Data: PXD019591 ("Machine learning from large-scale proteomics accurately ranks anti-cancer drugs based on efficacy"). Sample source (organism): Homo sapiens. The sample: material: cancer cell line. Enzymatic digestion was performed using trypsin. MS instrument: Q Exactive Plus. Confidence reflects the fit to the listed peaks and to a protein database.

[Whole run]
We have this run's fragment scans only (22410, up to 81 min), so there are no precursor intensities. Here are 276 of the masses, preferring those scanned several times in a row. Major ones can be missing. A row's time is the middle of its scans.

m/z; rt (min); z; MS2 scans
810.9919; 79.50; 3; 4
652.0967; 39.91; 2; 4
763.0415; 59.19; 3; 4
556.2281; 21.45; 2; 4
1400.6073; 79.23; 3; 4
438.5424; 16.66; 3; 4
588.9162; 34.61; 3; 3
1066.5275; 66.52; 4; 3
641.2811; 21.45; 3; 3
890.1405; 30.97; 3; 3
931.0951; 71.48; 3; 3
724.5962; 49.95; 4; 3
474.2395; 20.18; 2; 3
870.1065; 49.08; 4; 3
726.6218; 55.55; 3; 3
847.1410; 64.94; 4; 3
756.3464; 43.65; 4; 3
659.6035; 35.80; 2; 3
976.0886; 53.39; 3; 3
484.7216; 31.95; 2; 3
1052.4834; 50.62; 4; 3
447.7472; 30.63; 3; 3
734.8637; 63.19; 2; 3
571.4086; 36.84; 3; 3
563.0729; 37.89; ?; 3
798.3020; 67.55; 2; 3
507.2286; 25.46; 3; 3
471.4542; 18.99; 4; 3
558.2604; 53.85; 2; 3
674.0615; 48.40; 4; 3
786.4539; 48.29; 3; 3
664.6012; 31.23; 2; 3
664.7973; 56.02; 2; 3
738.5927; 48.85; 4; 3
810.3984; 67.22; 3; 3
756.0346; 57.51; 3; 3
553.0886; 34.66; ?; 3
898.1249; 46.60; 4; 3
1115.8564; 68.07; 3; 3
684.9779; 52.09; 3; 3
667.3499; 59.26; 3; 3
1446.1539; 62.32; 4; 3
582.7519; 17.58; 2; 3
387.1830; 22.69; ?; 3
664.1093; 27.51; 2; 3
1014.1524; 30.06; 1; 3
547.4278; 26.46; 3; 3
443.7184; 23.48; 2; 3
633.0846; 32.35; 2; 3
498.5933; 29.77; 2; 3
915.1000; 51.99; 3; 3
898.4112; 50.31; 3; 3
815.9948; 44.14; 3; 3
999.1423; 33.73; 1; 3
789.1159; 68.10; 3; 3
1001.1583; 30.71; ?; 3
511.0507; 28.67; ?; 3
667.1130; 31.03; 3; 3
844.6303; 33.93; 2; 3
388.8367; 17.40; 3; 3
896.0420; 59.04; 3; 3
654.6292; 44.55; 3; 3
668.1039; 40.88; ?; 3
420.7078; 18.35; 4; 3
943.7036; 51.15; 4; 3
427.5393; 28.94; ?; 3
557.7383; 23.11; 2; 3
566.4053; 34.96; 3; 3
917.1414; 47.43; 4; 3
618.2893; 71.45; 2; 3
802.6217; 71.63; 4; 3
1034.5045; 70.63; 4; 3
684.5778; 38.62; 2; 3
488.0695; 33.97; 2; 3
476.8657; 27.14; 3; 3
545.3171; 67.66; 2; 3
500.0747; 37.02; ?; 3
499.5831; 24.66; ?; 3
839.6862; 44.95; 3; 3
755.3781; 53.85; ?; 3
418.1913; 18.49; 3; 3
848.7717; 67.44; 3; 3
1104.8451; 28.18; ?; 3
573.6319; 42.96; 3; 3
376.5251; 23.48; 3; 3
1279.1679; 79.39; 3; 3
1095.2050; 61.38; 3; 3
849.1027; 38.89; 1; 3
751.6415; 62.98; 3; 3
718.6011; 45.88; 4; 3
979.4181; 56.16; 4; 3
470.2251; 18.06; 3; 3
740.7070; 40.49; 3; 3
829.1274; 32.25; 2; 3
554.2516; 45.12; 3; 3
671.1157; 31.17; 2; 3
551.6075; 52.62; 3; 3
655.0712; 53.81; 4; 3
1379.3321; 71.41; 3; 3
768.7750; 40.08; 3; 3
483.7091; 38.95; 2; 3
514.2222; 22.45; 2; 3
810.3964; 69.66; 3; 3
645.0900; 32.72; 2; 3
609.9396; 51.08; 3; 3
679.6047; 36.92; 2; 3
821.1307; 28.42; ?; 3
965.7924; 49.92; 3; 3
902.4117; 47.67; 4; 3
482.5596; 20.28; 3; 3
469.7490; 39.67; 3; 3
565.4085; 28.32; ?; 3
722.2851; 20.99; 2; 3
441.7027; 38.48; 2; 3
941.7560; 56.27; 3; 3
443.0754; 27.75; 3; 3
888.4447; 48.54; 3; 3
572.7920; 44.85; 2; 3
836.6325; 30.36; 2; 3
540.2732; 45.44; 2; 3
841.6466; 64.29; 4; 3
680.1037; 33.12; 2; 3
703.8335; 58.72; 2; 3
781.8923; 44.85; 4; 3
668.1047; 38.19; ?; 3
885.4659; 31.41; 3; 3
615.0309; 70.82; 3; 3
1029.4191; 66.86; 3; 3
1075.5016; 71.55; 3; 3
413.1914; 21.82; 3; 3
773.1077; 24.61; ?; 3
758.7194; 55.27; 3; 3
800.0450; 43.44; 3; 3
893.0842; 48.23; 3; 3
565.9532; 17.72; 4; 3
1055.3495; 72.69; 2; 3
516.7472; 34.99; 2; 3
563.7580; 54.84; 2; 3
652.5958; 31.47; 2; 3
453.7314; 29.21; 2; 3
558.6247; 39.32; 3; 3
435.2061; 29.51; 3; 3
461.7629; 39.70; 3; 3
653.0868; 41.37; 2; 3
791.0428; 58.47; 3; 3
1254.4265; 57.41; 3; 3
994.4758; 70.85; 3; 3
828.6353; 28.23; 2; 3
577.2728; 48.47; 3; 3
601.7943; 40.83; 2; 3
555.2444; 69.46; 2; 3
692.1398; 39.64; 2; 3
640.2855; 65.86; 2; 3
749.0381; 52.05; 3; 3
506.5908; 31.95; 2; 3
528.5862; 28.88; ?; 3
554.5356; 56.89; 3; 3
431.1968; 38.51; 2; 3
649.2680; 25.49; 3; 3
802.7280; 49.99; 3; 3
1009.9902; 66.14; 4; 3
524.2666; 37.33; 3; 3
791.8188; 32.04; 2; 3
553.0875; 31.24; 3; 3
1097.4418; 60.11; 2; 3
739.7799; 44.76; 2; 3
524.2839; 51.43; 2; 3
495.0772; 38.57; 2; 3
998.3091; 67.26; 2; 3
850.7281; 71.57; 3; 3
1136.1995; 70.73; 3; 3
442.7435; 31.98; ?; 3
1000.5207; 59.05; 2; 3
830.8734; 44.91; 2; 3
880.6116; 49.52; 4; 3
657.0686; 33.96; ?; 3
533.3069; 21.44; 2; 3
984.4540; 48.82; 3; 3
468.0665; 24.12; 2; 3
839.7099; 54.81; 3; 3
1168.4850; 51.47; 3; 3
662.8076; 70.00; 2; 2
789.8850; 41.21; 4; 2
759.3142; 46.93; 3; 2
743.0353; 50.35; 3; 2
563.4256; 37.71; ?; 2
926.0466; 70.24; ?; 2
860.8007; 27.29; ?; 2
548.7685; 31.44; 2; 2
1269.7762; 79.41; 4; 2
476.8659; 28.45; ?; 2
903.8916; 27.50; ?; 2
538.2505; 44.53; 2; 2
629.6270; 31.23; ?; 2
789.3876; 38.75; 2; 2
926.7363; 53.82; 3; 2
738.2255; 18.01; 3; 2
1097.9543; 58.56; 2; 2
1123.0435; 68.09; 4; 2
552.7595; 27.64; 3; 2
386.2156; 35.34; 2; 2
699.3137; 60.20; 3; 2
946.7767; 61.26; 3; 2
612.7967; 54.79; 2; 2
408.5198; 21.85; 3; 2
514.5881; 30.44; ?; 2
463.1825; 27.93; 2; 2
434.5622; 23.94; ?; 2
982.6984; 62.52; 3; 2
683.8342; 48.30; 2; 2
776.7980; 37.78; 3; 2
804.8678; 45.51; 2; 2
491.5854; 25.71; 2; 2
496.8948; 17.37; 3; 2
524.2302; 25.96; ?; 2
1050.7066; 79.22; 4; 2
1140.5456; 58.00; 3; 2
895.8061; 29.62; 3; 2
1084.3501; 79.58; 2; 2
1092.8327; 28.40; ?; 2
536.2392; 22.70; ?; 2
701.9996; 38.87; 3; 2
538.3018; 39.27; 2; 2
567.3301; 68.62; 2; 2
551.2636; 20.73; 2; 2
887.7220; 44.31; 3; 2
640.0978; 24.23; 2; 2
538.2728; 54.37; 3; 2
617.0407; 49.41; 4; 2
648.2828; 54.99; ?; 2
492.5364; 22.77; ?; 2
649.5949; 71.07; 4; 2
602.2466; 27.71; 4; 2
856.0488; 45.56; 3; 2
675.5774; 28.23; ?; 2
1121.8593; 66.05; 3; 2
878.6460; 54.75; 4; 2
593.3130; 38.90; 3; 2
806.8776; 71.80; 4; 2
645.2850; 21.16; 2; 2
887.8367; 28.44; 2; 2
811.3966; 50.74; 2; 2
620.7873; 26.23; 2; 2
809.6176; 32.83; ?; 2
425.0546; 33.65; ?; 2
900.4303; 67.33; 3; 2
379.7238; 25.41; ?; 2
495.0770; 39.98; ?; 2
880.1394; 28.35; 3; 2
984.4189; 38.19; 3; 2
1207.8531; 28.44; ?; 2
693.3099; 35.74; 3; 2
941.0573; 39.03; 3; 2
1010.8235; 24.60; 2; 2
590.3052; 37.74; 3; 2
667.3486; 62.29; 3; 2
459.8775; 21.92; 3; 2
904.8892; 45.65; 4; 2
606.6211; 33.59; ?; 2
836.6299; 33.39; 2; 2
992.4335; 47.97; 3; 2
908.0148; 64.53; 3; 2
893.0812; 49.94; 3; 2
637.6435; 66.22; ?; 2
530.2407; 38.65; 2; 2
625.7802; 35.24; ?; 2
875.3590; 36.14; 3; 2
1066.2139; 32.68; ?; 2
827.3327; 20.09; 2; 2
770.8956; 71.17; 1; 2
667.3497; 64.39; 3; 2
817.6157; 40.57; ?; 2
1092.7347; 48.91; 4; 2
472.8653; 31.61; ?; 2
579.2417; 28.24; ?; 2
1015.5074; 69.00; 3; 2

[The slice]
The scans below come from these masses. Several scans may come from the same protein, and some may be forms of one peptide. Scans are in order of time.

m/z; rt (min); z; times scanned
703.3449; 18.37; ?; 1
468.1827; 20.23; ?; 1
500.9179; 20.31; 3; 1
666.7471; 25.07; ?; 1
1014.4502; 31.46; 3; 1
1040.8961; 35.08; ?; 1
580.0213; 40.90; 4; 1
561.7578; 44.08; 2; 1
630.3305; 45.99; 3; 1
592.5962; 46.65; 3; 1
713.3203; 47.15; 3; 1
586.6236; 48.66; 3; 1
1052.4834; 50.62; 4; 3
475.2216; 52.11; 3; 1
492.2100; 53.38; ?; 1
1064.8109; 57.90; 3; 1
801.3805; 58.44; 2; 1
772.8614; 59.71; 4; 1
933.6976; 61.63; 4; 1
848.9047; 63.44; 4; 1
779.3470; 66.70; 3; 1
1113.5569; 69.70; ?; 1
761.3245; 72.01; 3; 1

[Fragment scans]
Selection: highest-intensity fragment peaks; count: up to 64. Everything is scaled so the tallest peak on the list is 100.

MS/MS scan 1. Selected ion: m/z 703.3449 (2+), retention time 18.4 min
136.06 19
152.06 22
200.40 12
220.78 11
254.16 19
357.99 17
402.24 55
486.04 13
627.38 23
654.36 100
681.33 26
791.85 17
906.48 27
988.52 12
ID: RPATADS[+79.9663]PKPSAK (more likely than not, 80%); or RPAT[+79.9663]ADSPKPSAK (less likely, 10%)
The fragments leave the site open.
Peak identities (best match): [(254.16, "b2+"), (402.24, "y4+"), (627.38, "y6+"), (654.36, "parent-H3PO4++"), (681.33, "b7-H3PO4+"), (906.48, "b9-H3PO4+")]

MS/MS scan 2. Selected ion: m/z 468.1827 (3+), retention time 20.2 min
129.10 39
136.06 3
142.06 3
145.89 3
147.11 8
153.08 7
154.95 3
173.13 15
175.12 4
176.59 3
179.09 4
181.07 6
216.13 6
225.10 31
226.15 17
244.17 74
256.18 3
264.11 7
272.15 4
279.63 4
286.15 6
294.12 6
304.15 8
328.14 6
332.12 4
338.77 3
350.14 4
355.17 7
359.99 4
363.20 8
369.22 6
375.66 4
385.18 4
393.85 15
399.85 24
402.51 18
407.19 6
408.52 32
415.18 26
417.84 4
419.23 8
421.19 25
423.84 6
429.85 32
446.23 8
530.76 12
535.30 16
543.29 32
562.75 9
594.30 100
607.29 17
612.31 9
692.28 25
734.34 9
ID: KPS[+79.9663]GDS[+79.9663]QPSSPR (highly likely, 85%)
Peak identities: [(175.12, "y1+"), (226.15, "b2+"), (272.15, "y5++"), (446.23, "y4+"), (543.29, "y5+")]

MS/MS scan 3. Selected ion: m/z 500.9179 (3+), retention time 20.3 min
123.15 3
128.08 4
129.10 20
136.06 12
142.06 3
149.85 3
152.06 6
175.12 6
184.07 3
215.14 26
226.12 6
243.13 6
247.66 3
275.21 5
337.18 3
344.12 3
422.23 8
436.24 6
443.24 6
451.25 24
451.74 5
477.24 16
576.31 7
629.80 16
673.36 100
ID: LENNDNKPVTNSR (highly likely, 90%)
Peak identities: [(175.12, "y1+"), (215.14, "a2+"), (243.13, "b2+"), (337.18, "y6++"), (344.12, "NND internal"), (477.24, "y4+"), (576.31, "y5+"), (629.80, "y11++"), (673.36, "y6+")]

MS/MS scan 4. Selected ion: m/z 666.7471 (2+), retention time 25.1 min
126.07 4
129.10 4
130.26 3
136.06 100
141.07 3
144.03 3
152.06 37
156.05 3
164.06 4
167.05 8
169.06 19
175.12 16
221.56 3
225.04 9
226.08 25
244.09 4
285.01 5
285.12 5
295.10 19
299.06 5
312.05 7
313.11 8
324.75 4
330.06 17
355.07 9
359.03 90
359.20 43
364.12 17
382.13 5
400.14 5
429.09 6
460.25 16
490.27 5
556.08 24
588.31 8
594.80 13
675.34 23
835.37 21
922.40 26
ID: [+42.0106]-SGGS[+79.9663]SC[+57.0215]SQTPSR (about even, 55%); or [+42.0106]-S[+79.9663]GGSSC[+57.0215]SQTPSR (about even, 40%)
The fragments leave the site open.
Peak identities (best match): [(169.06, "b2-H2O+"), (175.12, "y1+"), (226.08, "b3-H2O+"), (244.09, "b3+"), (313.11, "b4-H3PO4+"), (359.20, "y3+"), (400.14, "b5-H3PO4+"), (460.25, "y4+"), (588.31, "y5+"), (675.34, "y6+"), (835.37, "y7+"), (922.40, "y8+")]

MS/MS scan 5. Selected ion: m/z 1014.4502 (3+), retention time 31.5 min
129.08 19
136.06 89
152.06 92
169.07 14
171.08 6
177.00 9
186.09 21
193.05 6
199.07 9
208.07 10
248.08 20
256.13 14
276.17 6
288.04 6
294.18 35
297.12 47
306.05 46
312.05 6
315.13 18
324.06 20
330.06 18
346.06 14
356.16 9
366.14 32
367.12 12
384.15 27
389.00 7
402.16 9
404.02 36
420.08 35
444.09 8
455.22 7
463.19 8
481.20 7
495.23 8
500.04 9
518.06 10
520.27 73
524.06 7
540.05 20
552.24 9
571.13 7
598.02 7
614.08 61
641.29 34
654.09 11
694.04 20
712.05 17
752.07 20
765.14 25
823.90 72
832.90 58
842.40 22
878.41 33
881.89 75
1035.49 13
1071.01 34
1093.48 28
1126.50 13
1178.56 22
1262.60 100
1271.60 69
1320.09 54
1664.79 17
ID: EGQSPASQAGTQHPPAQATAHSQSS[+79.9663]PEFK (about even, 50%); or EGQSPASQAGTQHPPAQATAHS[+79.9663]QSSPEFK (less likely, 20%); or EGQSPASQAGTQHPPAQATAHSQS[+79.9663]SPEFK (less likely, 10%); or EGQSPASQAGTQHPPAQAT[+79.9663]AHSQSSPEFK (less likely, 10%)
The fragments leave the site open.
Peak identities (best match): [(256.13, "SPA internal"), (276.17, "y2-H2O+"), (294.18, "y2+"), (297.12, "b3-H2O+"), (315.13, "b3+"), (384.15, "b4-H2O+"), (402.16, "b4+"), (455.22, "PASQA internal"), (481.20, "b5-H2O+"), (520.27, "y4+"), (552.24, "b6-H2O+"), (832.90, "y16-H3PO4++"), (881.89, "y16++"), (1093.48, "y20++"), (1271.60, "y12-H3PO4+"), (1664.79, "y16-H3PO4+")]

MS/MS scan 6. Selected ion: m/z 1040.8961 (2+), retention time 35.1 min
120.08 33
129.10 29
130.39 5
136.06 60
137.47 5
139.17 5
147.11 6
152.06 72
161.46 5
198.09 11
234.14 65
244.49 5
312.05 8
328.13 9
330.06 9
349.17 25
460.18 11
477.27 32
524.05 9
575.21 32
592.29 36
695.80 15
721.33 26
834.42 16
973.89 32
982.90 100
ID: QS[+79.9663]FDDNDSEELEDKDSK (more likely than not, 80%); or QSFDDNDS[+79.9663]EELEDKDSK (less likely, 15%)
The fragments leave the site open.
Peak identities (best match): [(120.08, "Imm-F"), (129.10, "y1-H2O+"), (147.11, "y1+"), (198.09, "b2-H3PO4+"), (234.14, "y2+"), (349.17, "y3+"), (460.18, "b4-H3PO4+"), (477.27, "y4+"), (575.21, "b5-H3PO4+"), (592.29, "y5+"), (695.80, "y12-H2O++"), (721.33, "y6+"), (834.42, "y7+")]

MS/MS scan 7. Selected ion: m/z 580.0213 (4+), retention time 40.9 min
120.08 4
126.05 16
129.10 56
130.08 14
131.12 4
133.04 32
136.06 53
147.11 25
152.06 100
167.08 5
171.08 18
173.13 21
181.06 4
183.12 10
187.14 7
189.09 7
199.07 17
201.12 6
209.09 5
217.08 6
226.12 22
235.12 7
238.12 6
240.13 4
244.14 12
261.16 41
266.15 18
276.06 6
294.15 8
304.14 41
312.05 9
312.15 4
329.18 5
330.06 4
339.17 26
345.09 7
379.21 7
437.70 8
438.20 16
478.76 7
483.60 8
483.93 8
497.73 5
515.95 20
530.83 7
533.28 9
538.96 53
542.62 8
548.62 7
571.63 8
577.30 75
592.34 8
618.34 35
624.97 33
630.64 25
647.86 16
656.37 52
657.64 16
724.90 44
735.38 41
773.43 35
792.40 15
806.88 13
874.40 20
ID: ESLC[+57.0215]DS[+79.9663]PHQNLSRPLLENK (more likely than not, 75%); or ES[+79.9663]LC[+57.0215]DSPHQNLSRPLLENK (less likely, 15%)
The fragments leave the site open.
Peak identities (best match): [(129.10, "y1-H2O+"), (130.08, "y1-NH3+"), (133.04, "Imm-C(cam)"), (147.11, "y1+"), (189.09, "a2+"), (199.07, "b2-H2O+"), (217.08, "b2+"), (261.16, "y2+"), (312.15, "b3-H2O+"), (483.60, "y12+++"), (483.93, "y12+++ 13C"), (497.73, "y16++++"), (515.95, "y13+++"), (592.34, "y10++"), (647.86, "y11-NH3++"), (656.37, "y11++"), (724.90, "y12++"), (773.43, "y13++")]

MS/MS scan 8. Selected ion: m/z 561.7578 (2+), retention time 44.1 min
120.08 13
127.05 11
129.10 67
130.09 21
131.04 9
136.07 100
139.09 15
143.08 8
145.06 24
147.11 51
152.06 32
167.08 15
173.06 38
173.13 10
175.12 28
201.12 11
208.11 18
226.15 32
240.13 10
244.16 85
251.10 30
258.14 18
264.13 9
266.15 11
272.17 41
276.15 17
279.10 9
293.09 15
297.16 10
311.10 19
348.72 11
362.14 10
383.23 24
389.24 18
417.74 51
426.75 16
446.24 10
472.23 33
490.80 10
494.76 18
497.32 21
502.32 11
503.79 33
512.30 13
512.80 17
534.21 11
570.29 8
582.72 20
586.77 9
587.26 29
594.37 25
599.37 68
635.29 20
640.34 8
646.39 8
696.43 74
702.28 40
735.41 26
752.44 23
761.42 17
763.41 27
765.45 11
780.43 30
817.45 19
ID: DGSS[+79.9663]PPLLEK (almost certain, 98%)
Peak identities: [(129.10, "y1-H2O+"), (130.09, "y1-NH3+"), (145.06, "a2+"), (147.11, "y1+"), (173.06, "b2+"), (258.14, "y2-H2O+"), (276.15, "y2+"), (348.72, "y6++"), (383.23, "y7-H3PO4++"), (389.24, "y3+"), (426.75, "y8-H3PO4++"), (502.32, "y4+"), (599.37, "y5+"), (696.43, "y6+"), (765.45, "y7-H3PO4+")]

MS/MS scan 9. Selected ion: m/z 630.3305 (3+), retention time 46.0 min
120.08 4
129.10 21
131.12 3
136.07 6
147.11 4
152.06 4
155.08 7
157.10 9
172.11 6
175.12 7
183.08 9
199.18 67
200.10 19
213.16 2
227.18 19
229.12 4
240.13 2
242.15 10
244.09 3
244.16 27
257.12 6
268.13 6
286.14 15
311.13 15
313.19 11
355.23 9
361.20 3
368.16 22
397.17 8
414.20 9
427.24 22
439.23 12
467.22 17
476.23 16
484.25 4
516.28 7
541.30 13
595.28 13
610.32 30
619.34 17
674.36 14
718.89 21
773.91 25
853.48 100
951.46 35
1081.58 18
ID: LLQAQGVEVPSKDS[+79.9663]LPK (more likely than not, 80%); or LLQAQGVEVPS[+79.9663]KDSLPK (less likely, 20%)
The fragments leave the site open.
Peak identities (best match): [(129.10, "y1-H2O+"), (147.11, "y1+"), (157.10, "GV internal"), (172.11, "QA-CO internal"), (199.18, "a2+"), (200.10, "QA internal"), (227.18, "b2+"), (229.12, "VE internal"), (242.15, "LQ internal"), (244.16, "y2+"), (257.12, "AQG internal"), (268.13, "GVE-H2O internal"), (286.14, "GVE internal"), (311.13, "y5-H2O++"), (313.19, "LQA internal"), (355.23, "b3+"), (427.24, "y8-H3PO4++"), (467.22, "y8-H2O++"), (476.23, "y8++"), (541.30, "y5-H3PO4+"), (619.34, "y12-H3PO4++"), (674.36, "b13-H2O++"), (718.89, "y14-H3PO4++"), (853.48, "y8-H3PO4+"), (951.46, "y8+"), (1081.58, "y10-H3PO4+")]

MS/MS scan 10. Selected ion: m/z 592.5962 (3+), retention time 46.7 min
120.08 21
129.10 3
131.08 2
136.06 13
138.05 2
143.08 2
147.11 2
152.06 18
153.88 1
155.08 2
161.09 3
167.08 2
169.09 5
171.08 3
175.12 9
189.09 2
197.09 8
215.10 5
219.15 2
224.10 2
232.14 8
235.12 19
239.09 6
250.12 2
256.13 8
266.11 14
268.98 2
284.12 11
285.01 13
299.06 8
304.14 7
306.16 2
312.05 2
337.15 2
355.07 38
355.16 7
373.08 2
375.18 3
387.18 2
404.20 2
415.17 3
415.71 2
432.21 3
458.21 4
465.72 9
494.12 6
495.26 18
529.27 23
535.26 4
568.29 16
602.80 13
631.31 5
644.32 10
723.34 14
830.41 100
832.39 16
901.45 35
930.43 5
ID: [+42.0106]-ATSATS[+79.9663]PHAPGFPAEGR (highly likely, 95%)
Peak identities: [(120.08, "Imm-F"), (155.08, "PG internal"), (161.09, "TS-CO internal"), (171.08, "TS-H2O internal"), (175.12, "y1+"), (189.09, "TS internal"), (197.09, "b2-H2O+"), (215.10, "b2+"), (232.14, "y2+"), (235.12, "PH internal"), (284.12, "b3-H2O+"), (306.16, "PHA internal"), (355.16, "b4-H2O+"), (415.71, "y8++"), (529.27, "y5+"), (568.29, "y11++"), (602.80, "y12-H3PO4++"), (830.41, "y8+"), (901.45, "y9+")]

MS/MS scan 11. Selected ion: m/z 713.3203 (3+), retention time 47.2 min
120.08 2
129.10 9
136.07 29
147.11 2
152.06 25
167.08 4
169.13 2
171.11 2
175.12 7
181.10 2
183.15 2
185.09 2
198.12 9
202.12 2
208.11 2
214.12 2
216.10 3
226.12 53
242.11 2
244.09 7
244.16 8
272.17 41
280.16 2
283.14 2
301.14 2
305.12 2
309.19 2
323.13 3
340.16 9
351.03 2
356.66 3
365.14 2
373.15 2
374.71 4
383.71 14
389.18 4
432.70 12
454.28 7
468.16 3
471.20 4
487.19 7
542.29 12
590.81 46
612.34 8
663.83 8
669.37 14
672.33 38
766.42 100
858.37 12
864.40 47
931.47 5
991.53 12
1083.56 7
ID: NPQM[+15.9949]PQYSSPQPGSALS[+79.9663]PR (almost certain, 99%)
Peak identities: [(167.08, "SP-H2O internal"), (175.12, "y1+"), (185.09, "SP internal"), (198.12, "PQ-CO internal"), (216.10, "GSA internal"), (226.12, "PQ internal"), (242.11, "PGS internal"), (272.17, "y2+"), (283.14, "QPG internal"), (323.13, "b3-NH3+"), (340.16, "b3+"), (373.15, "PQM[+15.9949] internal"), (383.71, "y8-H3PO4++"), (389.18, "PQY internal"), (432.70, "y8++"), (454.28, "y4-H3PO4+"), (487.19, "b4+"), (612.34, "y6-H3PO4+"), (669.37, "y7-H3PO4+"), (766.42, "y8-H3PO4+"), (864.40, "y8+"), (991.53, "y10-H3PO4+")]

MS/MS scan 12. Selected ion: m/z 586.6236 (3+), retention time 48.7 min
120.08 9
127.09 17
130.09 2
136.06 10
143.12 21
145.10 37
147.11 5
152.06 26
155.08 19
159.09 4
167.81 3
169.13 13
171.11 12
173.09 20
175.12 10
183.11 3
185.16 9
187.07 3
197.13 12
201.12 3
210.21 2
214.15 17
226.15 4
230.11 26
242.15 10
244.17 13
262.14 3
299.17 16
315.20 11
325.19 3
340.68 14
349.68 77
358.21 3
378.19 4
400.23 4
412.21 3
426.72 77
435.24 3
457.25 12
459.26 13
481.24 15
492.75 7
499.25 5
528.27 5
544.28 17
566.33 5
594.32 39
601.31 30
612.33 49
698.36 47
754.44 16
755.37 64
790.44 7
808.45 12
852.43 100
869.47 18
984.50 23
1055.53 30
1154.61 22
ID: ISQTS[+79.9663]LPVPGPGSGPQR (more likely than not, 75%); or ISQT[+79.9663]SLPVPGPGSGPQR (less likely, 15%)
The fragments leave the site open.
Peak identities (best match): [(127.09, "PG-CO internal"), (155.08, "PG internal"), (169.13, "PV-CO internal"), (175.12, "y1+"), (183.11, "b2-H2O+"), (197.13, "PV internal"), (201.12, "b2+"), (230.11, "QT internal"), (340.68, "y7-H2O++"), (349.68, "y7++"), (378.19, "y8++"), (400.23, "y3+"), (412.21, "b4-H2O+"), (426.72, "y9++"), (457.25, "y4+"), (499.25, "b5-H3PO4+"), (544.28, "y5+"), (601.31, "y6+"), (612.33, "b6-H3PO4+"), (698.36, "y7+"), (755.37, "y8+"), (808.45, "b8-H3PO4+"), (852.43, "y9+")]

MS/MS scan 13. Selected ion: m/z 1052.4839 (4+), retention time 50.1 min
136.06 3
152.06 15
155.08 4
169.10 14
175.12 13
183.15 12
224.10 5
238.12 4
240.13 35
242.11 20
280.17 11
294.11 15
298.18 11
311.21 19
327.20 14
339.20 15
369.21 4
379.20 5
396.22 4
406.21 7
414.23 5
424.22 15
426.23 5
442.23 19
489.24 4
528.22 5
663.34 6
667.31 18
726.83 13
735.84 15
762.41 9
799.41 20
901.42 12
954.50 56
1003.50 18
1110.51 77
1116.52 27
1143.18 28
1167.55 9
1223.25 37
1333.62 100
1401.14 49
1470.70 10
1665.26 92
ID: SGPLSPAAVPGNQMPPRPPS[+79.9663]GQSDSIMHPSMNQSSIAQDR (less likely, 25%); or SGPLSPAAVPGNQMPPRPPSGQS[+79.9663]DSIMHPSMNQSSIAQDR (less likely, 20%); or SGPLSPAAVPGNQMPPRPPSGQSDS[+79.9663]IMHPSMNQSSIAQDR (less likely, 5%)
The fragments leave the site open.
Peak identities (best match): [(155.08, "GP internal"), (169.10, "PA internal"), (175.12, "y1+"), (224.10, "b3-H2O+"), (240.13, "PAA internal"), (242.11, "b3+"), (280.17, "PLS-H2O internal"), (298.18, "PLS internal"), (339.20, "PAAV internal"), (369.21, "LSPA internal"), (414.23, "a5+"), (424.22, "b5-H2O+"), (442.23, "b5+"), (489.24, "y4+"), (528.22, "PGNQM internal"), (663.34, "b8-H2O+"), (667.31, "y12++"), (726.83, "y13-H2O++"), (735.84, "y13++"), (762.41, "b9-H2O+"), (901.42, "y16++"), (1143.18, "y31+++"), (1333.62, "y12+"), (1665.26, "y31-H3PO4++")]

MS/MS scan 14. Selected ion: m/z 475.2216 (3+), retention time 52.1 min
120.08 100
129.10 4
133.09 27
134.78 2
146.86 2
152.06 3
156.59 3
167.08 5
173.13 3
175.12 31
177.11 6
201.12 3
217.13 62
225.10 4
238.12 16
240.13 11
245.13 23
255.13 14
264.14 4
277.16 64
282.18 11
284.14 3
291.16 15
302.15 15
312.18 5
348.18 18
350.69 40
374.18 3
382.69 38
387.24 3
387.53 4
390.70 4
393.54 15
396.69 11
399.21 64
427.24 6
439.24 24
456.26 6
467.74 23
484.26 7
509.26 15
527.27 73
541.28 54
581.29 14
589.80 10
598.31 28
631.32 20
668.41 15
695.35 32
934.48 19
ID: FPFGIS[+79.9663]PAQSHR (almost certain, 99%)
Peak identities: [(120.08, "Imm-F"), (156.59, "y2++"), (175.12, "y1+"), (217.13, "a2+"), (225.10, "SH internal"), (245.13, "b2+"), (255.13, "y4-H2O++"), (264.14, "y4++"), (302.15, "PFG internal"), (312.18, "y2+"), (348.18, "y6++"), (374.18, "b3-H2O+"), (382.69, "y7-H3PO4++"), (399.21, "y3+"), (439.24, "y8-H3PO4++"), (467.74, "y9-H3PO4++"), (509.26, "y4-H2O+"), (527.27, "y4+"), (541.28, "y10-H3PO4++"), (581.29, "y5-NH3+"), (589.80, "y11-H3PO4++"), (598.31, "y5+"), (631.32, "b6-H3PO4+"), (695.35, "y6+"), (934.48, "y9-H3PO4+")]

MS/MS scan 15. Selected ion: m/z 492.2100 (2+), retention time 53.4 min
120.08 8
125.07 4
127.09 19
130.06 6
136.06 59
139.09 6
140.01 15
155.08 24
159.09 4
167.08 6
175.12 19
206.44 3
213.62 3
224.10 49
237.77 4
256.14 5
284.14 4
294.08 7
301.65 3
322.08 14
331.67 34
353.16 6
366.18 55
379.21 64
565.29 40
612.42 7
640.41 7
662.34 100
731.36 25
ID: GPS[+79.9663]PWGFR (almost certain, 99%)
Peak identities: [(120.08, "Imm-F"), (127.09, "a2+"), (155.08, "b2+"), (159.09, "Imm-W"), (175.12, "y1+"), (224.10, "b3-H3PO4+"), (256.14, "PW-CO internal"), (284.14, "PW internal"), (294.08, "a3+"), (322.08, "b3+"), (331.67, "y5++"), (366.18, "y6-H3PO4++"), (379.21, "y3+"), (565.29, "y4+"), (662.34, "y5+"), (731.36, "y6-H3PO4+")]

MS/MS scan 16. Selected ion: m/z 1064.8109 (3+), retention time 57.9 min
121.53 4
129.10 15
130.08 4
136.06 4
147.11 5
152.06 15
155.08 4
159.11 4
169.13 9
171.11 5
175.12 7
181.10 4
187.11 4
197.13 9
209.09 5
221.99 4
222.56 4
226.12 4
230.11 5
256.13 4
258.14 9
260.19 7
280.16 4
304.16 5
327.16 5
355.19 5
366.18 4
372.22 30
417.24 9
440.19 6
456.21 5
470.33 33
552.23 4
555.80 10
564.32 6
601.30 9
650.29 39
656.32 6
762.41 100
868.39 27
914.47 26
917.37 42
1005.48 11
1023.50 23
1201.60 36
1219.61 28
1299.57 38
ID: VSGTLDT[+79.9663]PEKTVDSQGPTPVC[+57.0215]T[+79.9663]PTFLER (about even, 50%); or VSGTLDTPEKTVDS[+79.9663]QGPTPVC[+57.0215]T[+79.9663]PTFLER (less likely, 15%); or VSGT[+79.9663]LDTPEKTVDSQGPTPVC[+57.0215]T[+79.9663]PTFLER (less likely, 10%); or VSGTLDTPEKT[+79.9663]VDSQGPTPVC[+57.0215]T[+79.9663]PTFLER (less likely, 5%)
The fragments leave the site open.
Peak identities (best match): [(155.08, "GP internal"), (159.11, "a2+"), (169.13, "PV-CO internal"), (175.12, "y1+"), (187.11, "b2+"), (197.13, "PV internal"), (226.12, "b3-H2O+"), (256.13, "GPT internal"), (258.14, "EK internal"), (304.16, "y2+"), (327.16, "b4-H2O+"), (417.24, "y3+"), (552.23, "y8++"), (564.32, "y4+"), (601.30, "y10-H3PO4++"), (650.29, "y10++"), (656.32, "b7-H3PO4+"), (762.41, "y6+"), (1005.48, "y8-H3PO4+"), (1201.60, "y10-H3PO4+"), (1299.57, "y10+")]

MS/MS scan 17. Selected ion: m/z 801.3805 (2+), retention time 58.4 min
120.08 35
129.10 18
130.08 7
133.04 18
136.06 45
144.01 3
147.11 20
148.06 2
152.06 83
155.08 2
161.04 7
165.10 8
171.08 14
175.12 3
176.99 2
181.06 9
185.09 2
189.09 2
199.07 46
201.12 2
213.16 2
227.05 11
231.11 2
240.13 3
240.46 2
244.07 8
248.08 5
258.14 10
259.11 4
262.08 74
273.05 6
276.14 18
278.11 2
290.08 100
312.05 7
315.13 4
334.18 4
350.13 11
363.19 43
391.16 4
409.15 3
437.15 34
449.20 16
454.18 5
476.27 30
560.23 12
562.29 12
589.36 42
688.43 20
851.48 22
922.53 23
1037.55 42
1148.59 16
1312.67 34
ID: C[+57.0215]EFQDAYVLLSEK (almost certain, 99%)
Peak identities: [(120.08, "Imm-F"), (129.10, "y1-H2O+"), (130.08, "y1-NH3+"), (133.04, "a1+"), (147.11, "y1+"), (201.12, "LS internal"), (213.16, "VL internal"), (258.14, "y2-H2O+"), (262.08, "a2+"), (290.08, "b2+"), (315.13, "QDA internal"), (334.18, "AYV internal"), (350.13, "DAY internal"), (363.19, "y3+"), (391.16, "FQD internal"), (409.15, "a3+"), (437.15, "b3+"), (449.20, "DAYV internal"), (476.27, "y4+"), (589.36, "y5+"), (688.43, "y6+"), (851.48, "y7+"), (922.53, "y8+"), (1037.55, "y9+"), (1148.59, "y10-NH3+"), (1312.67, "y11+")]

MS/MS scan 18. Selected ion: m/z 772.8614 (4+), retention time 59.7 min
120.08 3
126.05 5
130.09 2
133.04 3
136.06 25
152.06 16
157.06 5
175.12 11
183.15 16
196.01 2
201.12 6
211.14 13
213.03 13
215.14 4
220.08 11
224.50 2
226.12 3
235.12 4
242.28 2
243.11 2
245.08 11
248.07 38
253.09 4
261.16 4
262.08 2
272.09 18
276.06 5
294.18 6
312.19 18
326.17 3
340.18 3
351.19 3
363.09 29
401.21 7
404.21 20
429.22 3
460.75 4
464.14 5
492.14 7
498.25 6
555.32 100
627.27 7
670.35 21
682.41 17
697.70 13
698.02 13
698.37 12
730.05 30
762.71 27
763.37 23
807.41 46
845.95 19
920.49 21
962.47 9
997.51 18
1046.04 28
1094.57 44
ID: SC[+57.0215]DEPLTPPPHS[+79.9663]PTSMLQLIHDPVSPR (highly likely, 85%)
Peak identities: [(133.04, "Imm-C(cam)"), (175.12, "y1+"), (183.15, "PL-CO internal"), (211.14, "PL internal"), (215.14, "LT internal"), (220.08, "a2+"), (235.12, "PH internal"), (245.08, "DE internal"), (248.07, "b2+"), (253.09, "HD internal"), (276.06, "C[+57.0215]D internal"), (294.18, "PLT-H2O internal"), (312.19, "PLT internal"), (340.18, "EPL internal"), (363.09, "b3+"), (404.21, "y7++"), (429.22, "PPPH internal"), (460.75, "y8++"), (492.14, "b4+"), (555.32, "y5+"), (670.35, "y6+"), (762.71, "y20+++"), (807.41, "y7+"), (845.95, "y15++"), (920.49, "y8+"), (997.51, "y18-H3PO4++"), (1046.04, "y19-H3PO4++"), (1094.57, "y20-H3PO4++")]

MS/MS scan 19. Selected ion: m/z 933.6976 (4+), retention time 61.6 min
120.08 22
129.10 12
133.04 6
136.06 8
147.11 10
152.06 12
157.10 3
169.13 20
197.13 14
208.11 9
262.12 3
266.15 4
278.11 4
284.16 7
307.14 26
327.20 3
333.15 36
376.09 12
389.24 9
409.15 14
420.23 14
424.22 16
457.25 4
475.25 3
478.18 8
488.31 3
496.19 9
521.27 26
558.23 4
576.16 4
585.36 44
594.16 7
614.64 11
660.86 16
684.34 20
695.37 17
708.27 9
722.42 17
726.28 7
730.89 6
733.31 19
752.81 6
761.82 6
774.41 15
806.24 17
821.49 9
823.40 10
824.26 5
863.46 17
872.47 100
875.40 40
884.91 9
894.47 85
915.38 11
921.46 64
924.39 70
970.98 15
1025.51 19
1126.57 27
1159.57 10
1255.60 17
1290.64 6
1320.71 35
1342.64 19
ID: GAGFNQNNGAGSENFGLGVVPVSAS[+79.9663]PSSVEVHPVLEK (highly likely, 90%)
Peak identities: [(120.08, "Imm-F"), (129.10, "y1-H2O+"), (147.11, "y1+"), (266.15, "PVS-H2O internal"), (284.16, "PVS internal"), (327.20, "GLGV internal"), (333.15, "b4+"), (389.24, "y3+"), (488.31, "y4+"), (558.23, "b6-NH3+"), (585.36, "y5+"), (614.64, "y17+++"), (660.86, "y12++"), (695.37, "y13-H3PO4++"), (722.42, "y6+"), (730.89, "y14-H3PO4++"), (774.41, "y15-H3PO4++"), (821.49, "y7+"), (823.40, "y15++"), (872.47, "y17-H3PO4++"), (921.46, "y17++"), (970.98, "y18++"), (1320.71, "y12+")]

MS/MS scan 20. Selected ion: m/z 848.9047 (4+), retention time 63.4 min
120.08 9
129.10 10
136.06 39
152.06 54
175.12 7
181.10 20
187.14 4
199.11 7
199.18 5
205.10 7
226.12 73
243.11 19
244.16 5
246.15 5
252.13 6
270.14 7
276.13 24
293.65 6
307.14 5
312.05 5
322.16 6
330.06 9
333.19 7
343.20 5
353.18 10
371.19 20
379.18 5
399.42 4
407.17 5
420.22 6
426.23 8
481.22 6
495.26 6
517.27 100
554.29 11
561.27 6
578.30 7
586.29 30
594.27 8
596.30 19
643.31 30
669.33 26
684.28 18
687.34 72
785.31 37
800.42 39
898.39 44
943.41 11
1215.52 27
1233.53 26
ID: FGAMGGGGPSAAGGGTPQPTATPTLNQLLTS[+79.9663]PSSAR (highly likely, 90%)
Peak identities: [(120.08, "Imm-F"), (175.12, "y1+"), (181.10, "TP-H2O internal"), (199.11, "TP internal"), (205.10, "b2+"), (226.12, "PQ internal"), (243.11, "NQ internal"), (246.15, "y2+"), (252.13, "PTA-H2O internal"), (270.14, "PTA internal"), (276.13, "b3+"), (293.65, "y6-H3PO4++"), (333.19, "y3+"), (371.19, "PTAT internal"), (379.18, "a4+"), (407.17, "b4+"), (420.22, "y4+"), (426.23, "PTLN internal"), (495.26, "PQPTA internal"), (517.27, "y5+"), (554.29, "PTLNQ internal"), (561.27, "y10-H2O++"), (586.29, "y6-H3PO4+"), (596.30, "PQPTAT internal"), (687.34, "y7-H3PO4+"), (785.31, "y7+"), (800.42, "y8-H3PO4+"), (943.41, "b12-H2O+"), (1215.52, "b16-H2O+"), (1233.53, "b16+")]

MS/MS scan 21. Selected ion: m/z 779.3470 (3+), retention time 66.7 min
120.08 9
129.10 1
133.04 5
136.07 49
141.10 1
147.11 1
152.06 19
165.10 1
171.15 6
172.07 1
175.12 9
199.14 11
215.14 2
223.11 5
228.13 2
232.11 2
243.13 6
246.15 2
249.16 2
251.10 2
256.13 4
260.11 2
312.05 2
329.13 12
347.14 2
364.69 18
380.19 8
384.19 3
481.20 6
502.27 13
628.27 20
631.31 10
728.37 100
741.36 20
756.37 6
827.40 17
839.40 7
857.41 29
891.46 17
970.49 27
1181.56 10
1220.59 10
ID: SS[+79.9663]VQDFIC[+57.0215]VSYLEPEQQAR (about even, 50%); or S[+79.9663]SVQDFIC[+57.0215]VSYLEPEQQAR (about even, 45%)
The fragments leave the site open.
Peak identities (best match): [(120.08, "Imm-F"), (133.04, "Imm-C(cam)"), (175.12, "y1+"), (215.14, "LE-CO internal"), (223.11, "SY-CO internal"), (228.13, "VQ internal"), (232.11, "C[+57.0215]V-CO internal"), (243.13, "LE internal"), (246.15, "y2+"), (251.10, "SY internal"), (256.13, "b3-H3PO4+"), (260.11, "C[+57.0215]V internal"), (329.13, "C[+57.0215]VS-H2O internal"), (347.14, "C[+57.0215]VS internal"), (364.69, "y6++"), (384.19, "b4-H3PO4+"), (502.27, "y4+"), (631.31, "y5+"), (728.37, "y6+"), (839.40, "y7-H2O+"), (857.41, "y7+"), (970.49, "y8+"), (1220.59, "y10+")]

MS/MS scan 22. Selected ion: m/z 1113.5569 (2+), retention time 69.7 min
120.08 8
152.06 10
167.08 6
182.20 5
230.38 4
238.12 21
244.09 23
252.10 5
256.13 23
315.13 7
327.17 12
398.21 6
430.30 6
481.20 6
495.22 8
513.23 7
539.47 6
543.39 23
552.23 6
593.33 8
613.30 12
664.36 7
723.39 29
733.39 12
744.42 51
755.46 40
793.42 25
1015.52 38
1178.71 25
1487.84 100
ID: ADGAPSAAPPDGLLAS[+79.9663]PDLGLLK (highly likely, 90%)
Peak identities: [(238.12, "APS-H2O internal"), (244.09, "b3+"), (256.13, "APS internal"), (315.13, "b4+"), (327.17, "APSA internal"), (430.30, "y4+"), (481.20, "b6-H2O+"), (543.39, "y5+"), (593.33, "PPDGLL internal"), (744.42, "y15-H3PO4++"), (755.46, "y7+"), (793.42, "y15++"), (1178.71, "y12-H3PO4+"), (1487.84, "y15-H3PO4+")]

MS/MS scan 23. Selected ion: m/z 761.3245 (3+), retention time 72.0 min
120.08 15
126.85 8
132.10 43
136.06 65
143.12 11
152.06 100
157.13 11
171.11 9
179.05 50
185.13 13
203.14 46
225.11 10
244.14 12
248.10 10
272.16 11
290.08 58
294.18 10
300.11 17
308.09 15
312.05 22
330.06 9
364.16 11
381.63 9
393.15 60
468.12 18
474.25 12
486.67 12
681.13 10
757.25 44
ID: RSSS[+79.9663]SGDQSSDSLNS[+79.9663]PTLLAL (less likely, 15%); or RSSSS[+79.9663]GDQSSDSLNS[+79.9663]PTLLAL (less likely, 15%); or RSS[+79.9663]SSGDQSSDSLNS[+79.9663]PTLLAL (less likely, 15%); or RS[+79.9663]SSSGDQSSDSLNS[+79.9663]PTLLAL (less likely, 5%)
The fragments leave the site open.
Peak identities (best match): [(132.10, "y1+"), (185.13, "y2-H2O+"), (203.14, "y2+"), (244.14, "b2+"), (486.67, "b9++"), (757.25, "b7+")]

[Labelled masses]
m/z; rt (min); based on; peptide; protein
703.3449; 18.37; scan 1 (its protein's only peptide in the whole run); RPATADS[+79.9663]PKPSAK (site uncertain); MLLT1 (rests on one peptide)
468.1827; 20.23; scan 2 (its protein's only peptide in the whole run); KPS[+79.9663]GDS[+79.9663]QPSSPR; ARHGAP39 (rests on one peptide)
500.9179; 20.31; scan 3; LENNDNKPVTNSR; YTHDF3 (or a close relative)
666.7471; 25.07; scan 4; [+42.0106]-SGGS[+79.9663]SC[+57.0215]SQTPSR (site uncertain); EIF4EBP1
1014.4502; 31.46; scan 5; EGQSPASQAGTQHPPAQATAHSQSS[+79.9663]PEFK (site uncertain); RIN3
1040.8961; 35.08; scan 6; QS[+79.9663]FDDNDSEELEDKDSK (site uncertain); EIF5B
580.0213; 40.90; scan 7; ESLC[+57.0215]DS[+79.9663]PHQNLSRPLLENK (site uncertain); U2SURP
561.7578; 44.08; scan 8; DGSS[+79.9663]PPLLEK; BCOR
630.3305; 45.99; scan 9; LLQAQGVEVPSKDS[+79.9663]LPK (site uncertain); EIF5B
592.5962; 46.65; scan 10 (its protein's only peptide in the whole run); [+42.0106]-ATSATS[+79.9663]PHAPGFPAEGR; TRMT13 (rests on one peptide)
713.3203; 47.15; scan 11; NPQM[+15.9949]PQYSSPQPGSALS[+79.9663]PR; ARID1A
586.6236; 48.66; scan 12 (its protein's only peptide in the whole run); ISQTS[+79.9663]LPVPGPGSGPQR (site uncertain); RPS6KA1 (rests on one peptide)
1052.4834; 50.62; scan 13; SGPLSPAAVPGNQMPPRPPS[+79.9663]GQSDSIMHPSMNQSSIAQDR (only a guess); ARID1A, if the peptide is right
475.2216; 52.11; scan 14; FPFGIS[+79.9663]PAQSHR; ARID1A
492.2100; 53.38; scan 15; GPS[+79.9663]PWGFR; PDLIM4
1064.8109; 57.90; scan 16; VSGTLDT[+79.9663]PEKTVDSQGPTPVC[+57.0215]T[+79.9663]PTFLER (site uncertain); NIFK
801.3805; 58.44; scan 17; C[+57.0215]EFQDAYVLLSEK; HSPD1
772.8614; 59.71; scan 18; SC[+57.0215]DEPLTPPPHS[+79.9663]PTSMLQLIHDPVSPR; KDM2A
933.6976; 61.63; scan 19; GAGFNQNNGAGSENFGLGVVPVSAS[+79.9663]PSSVEVHPVLEK; YTHDF3
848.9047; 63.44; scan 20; FGAMGGGGPSAAGGGTPQPTATPTLNQLLTS[+79.9663]PSSAR; ARID1A
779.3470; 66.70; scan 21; SS[+79.9663]VQDFIC[+57.0215]VSYLEPEQQAR (site uncertain); RIN3
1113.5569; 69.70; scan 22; ADGAPSAAPPDGLLAS[+79.9663]PDLGLLK; JUND
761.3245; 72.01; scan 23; RSSS[+79.9663]SGDQSSDSLNS[+79.9663]PTLLAL (only a guess); FOSL2, if the peptide is right

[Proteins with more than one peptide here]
- Scans 3 and 19: 2 peptides of YTH domain-containing family protein 3 (YTHDF3, Q7Z739). These scans cover residues 361-397 and 521-533 of its 585 residues. 1 of the peptides could also come from a close relative.
- Scans 5 and 21: 2 peptides of Ras and Rab interactor 3 (RIN3, Q8TB24). These scans cover residues 500-528 and 874-892 of its 985 residues.
- Scans 6 and 9: 2 peptides of Eukaryotic translation initiation factor 5B (EIF5B, O60841). These scans cover residues 106-122 and 425-441 of its 1220 residues.
- Scans 11, 14 and 20: 3 peptides of AT-rich interactive domain-containing protein 1A (ARID1A, O14497). These scans cover residues 271-306, 756-774 and 1939-1950 of its 2285 residues. Scan 13 may belong here too.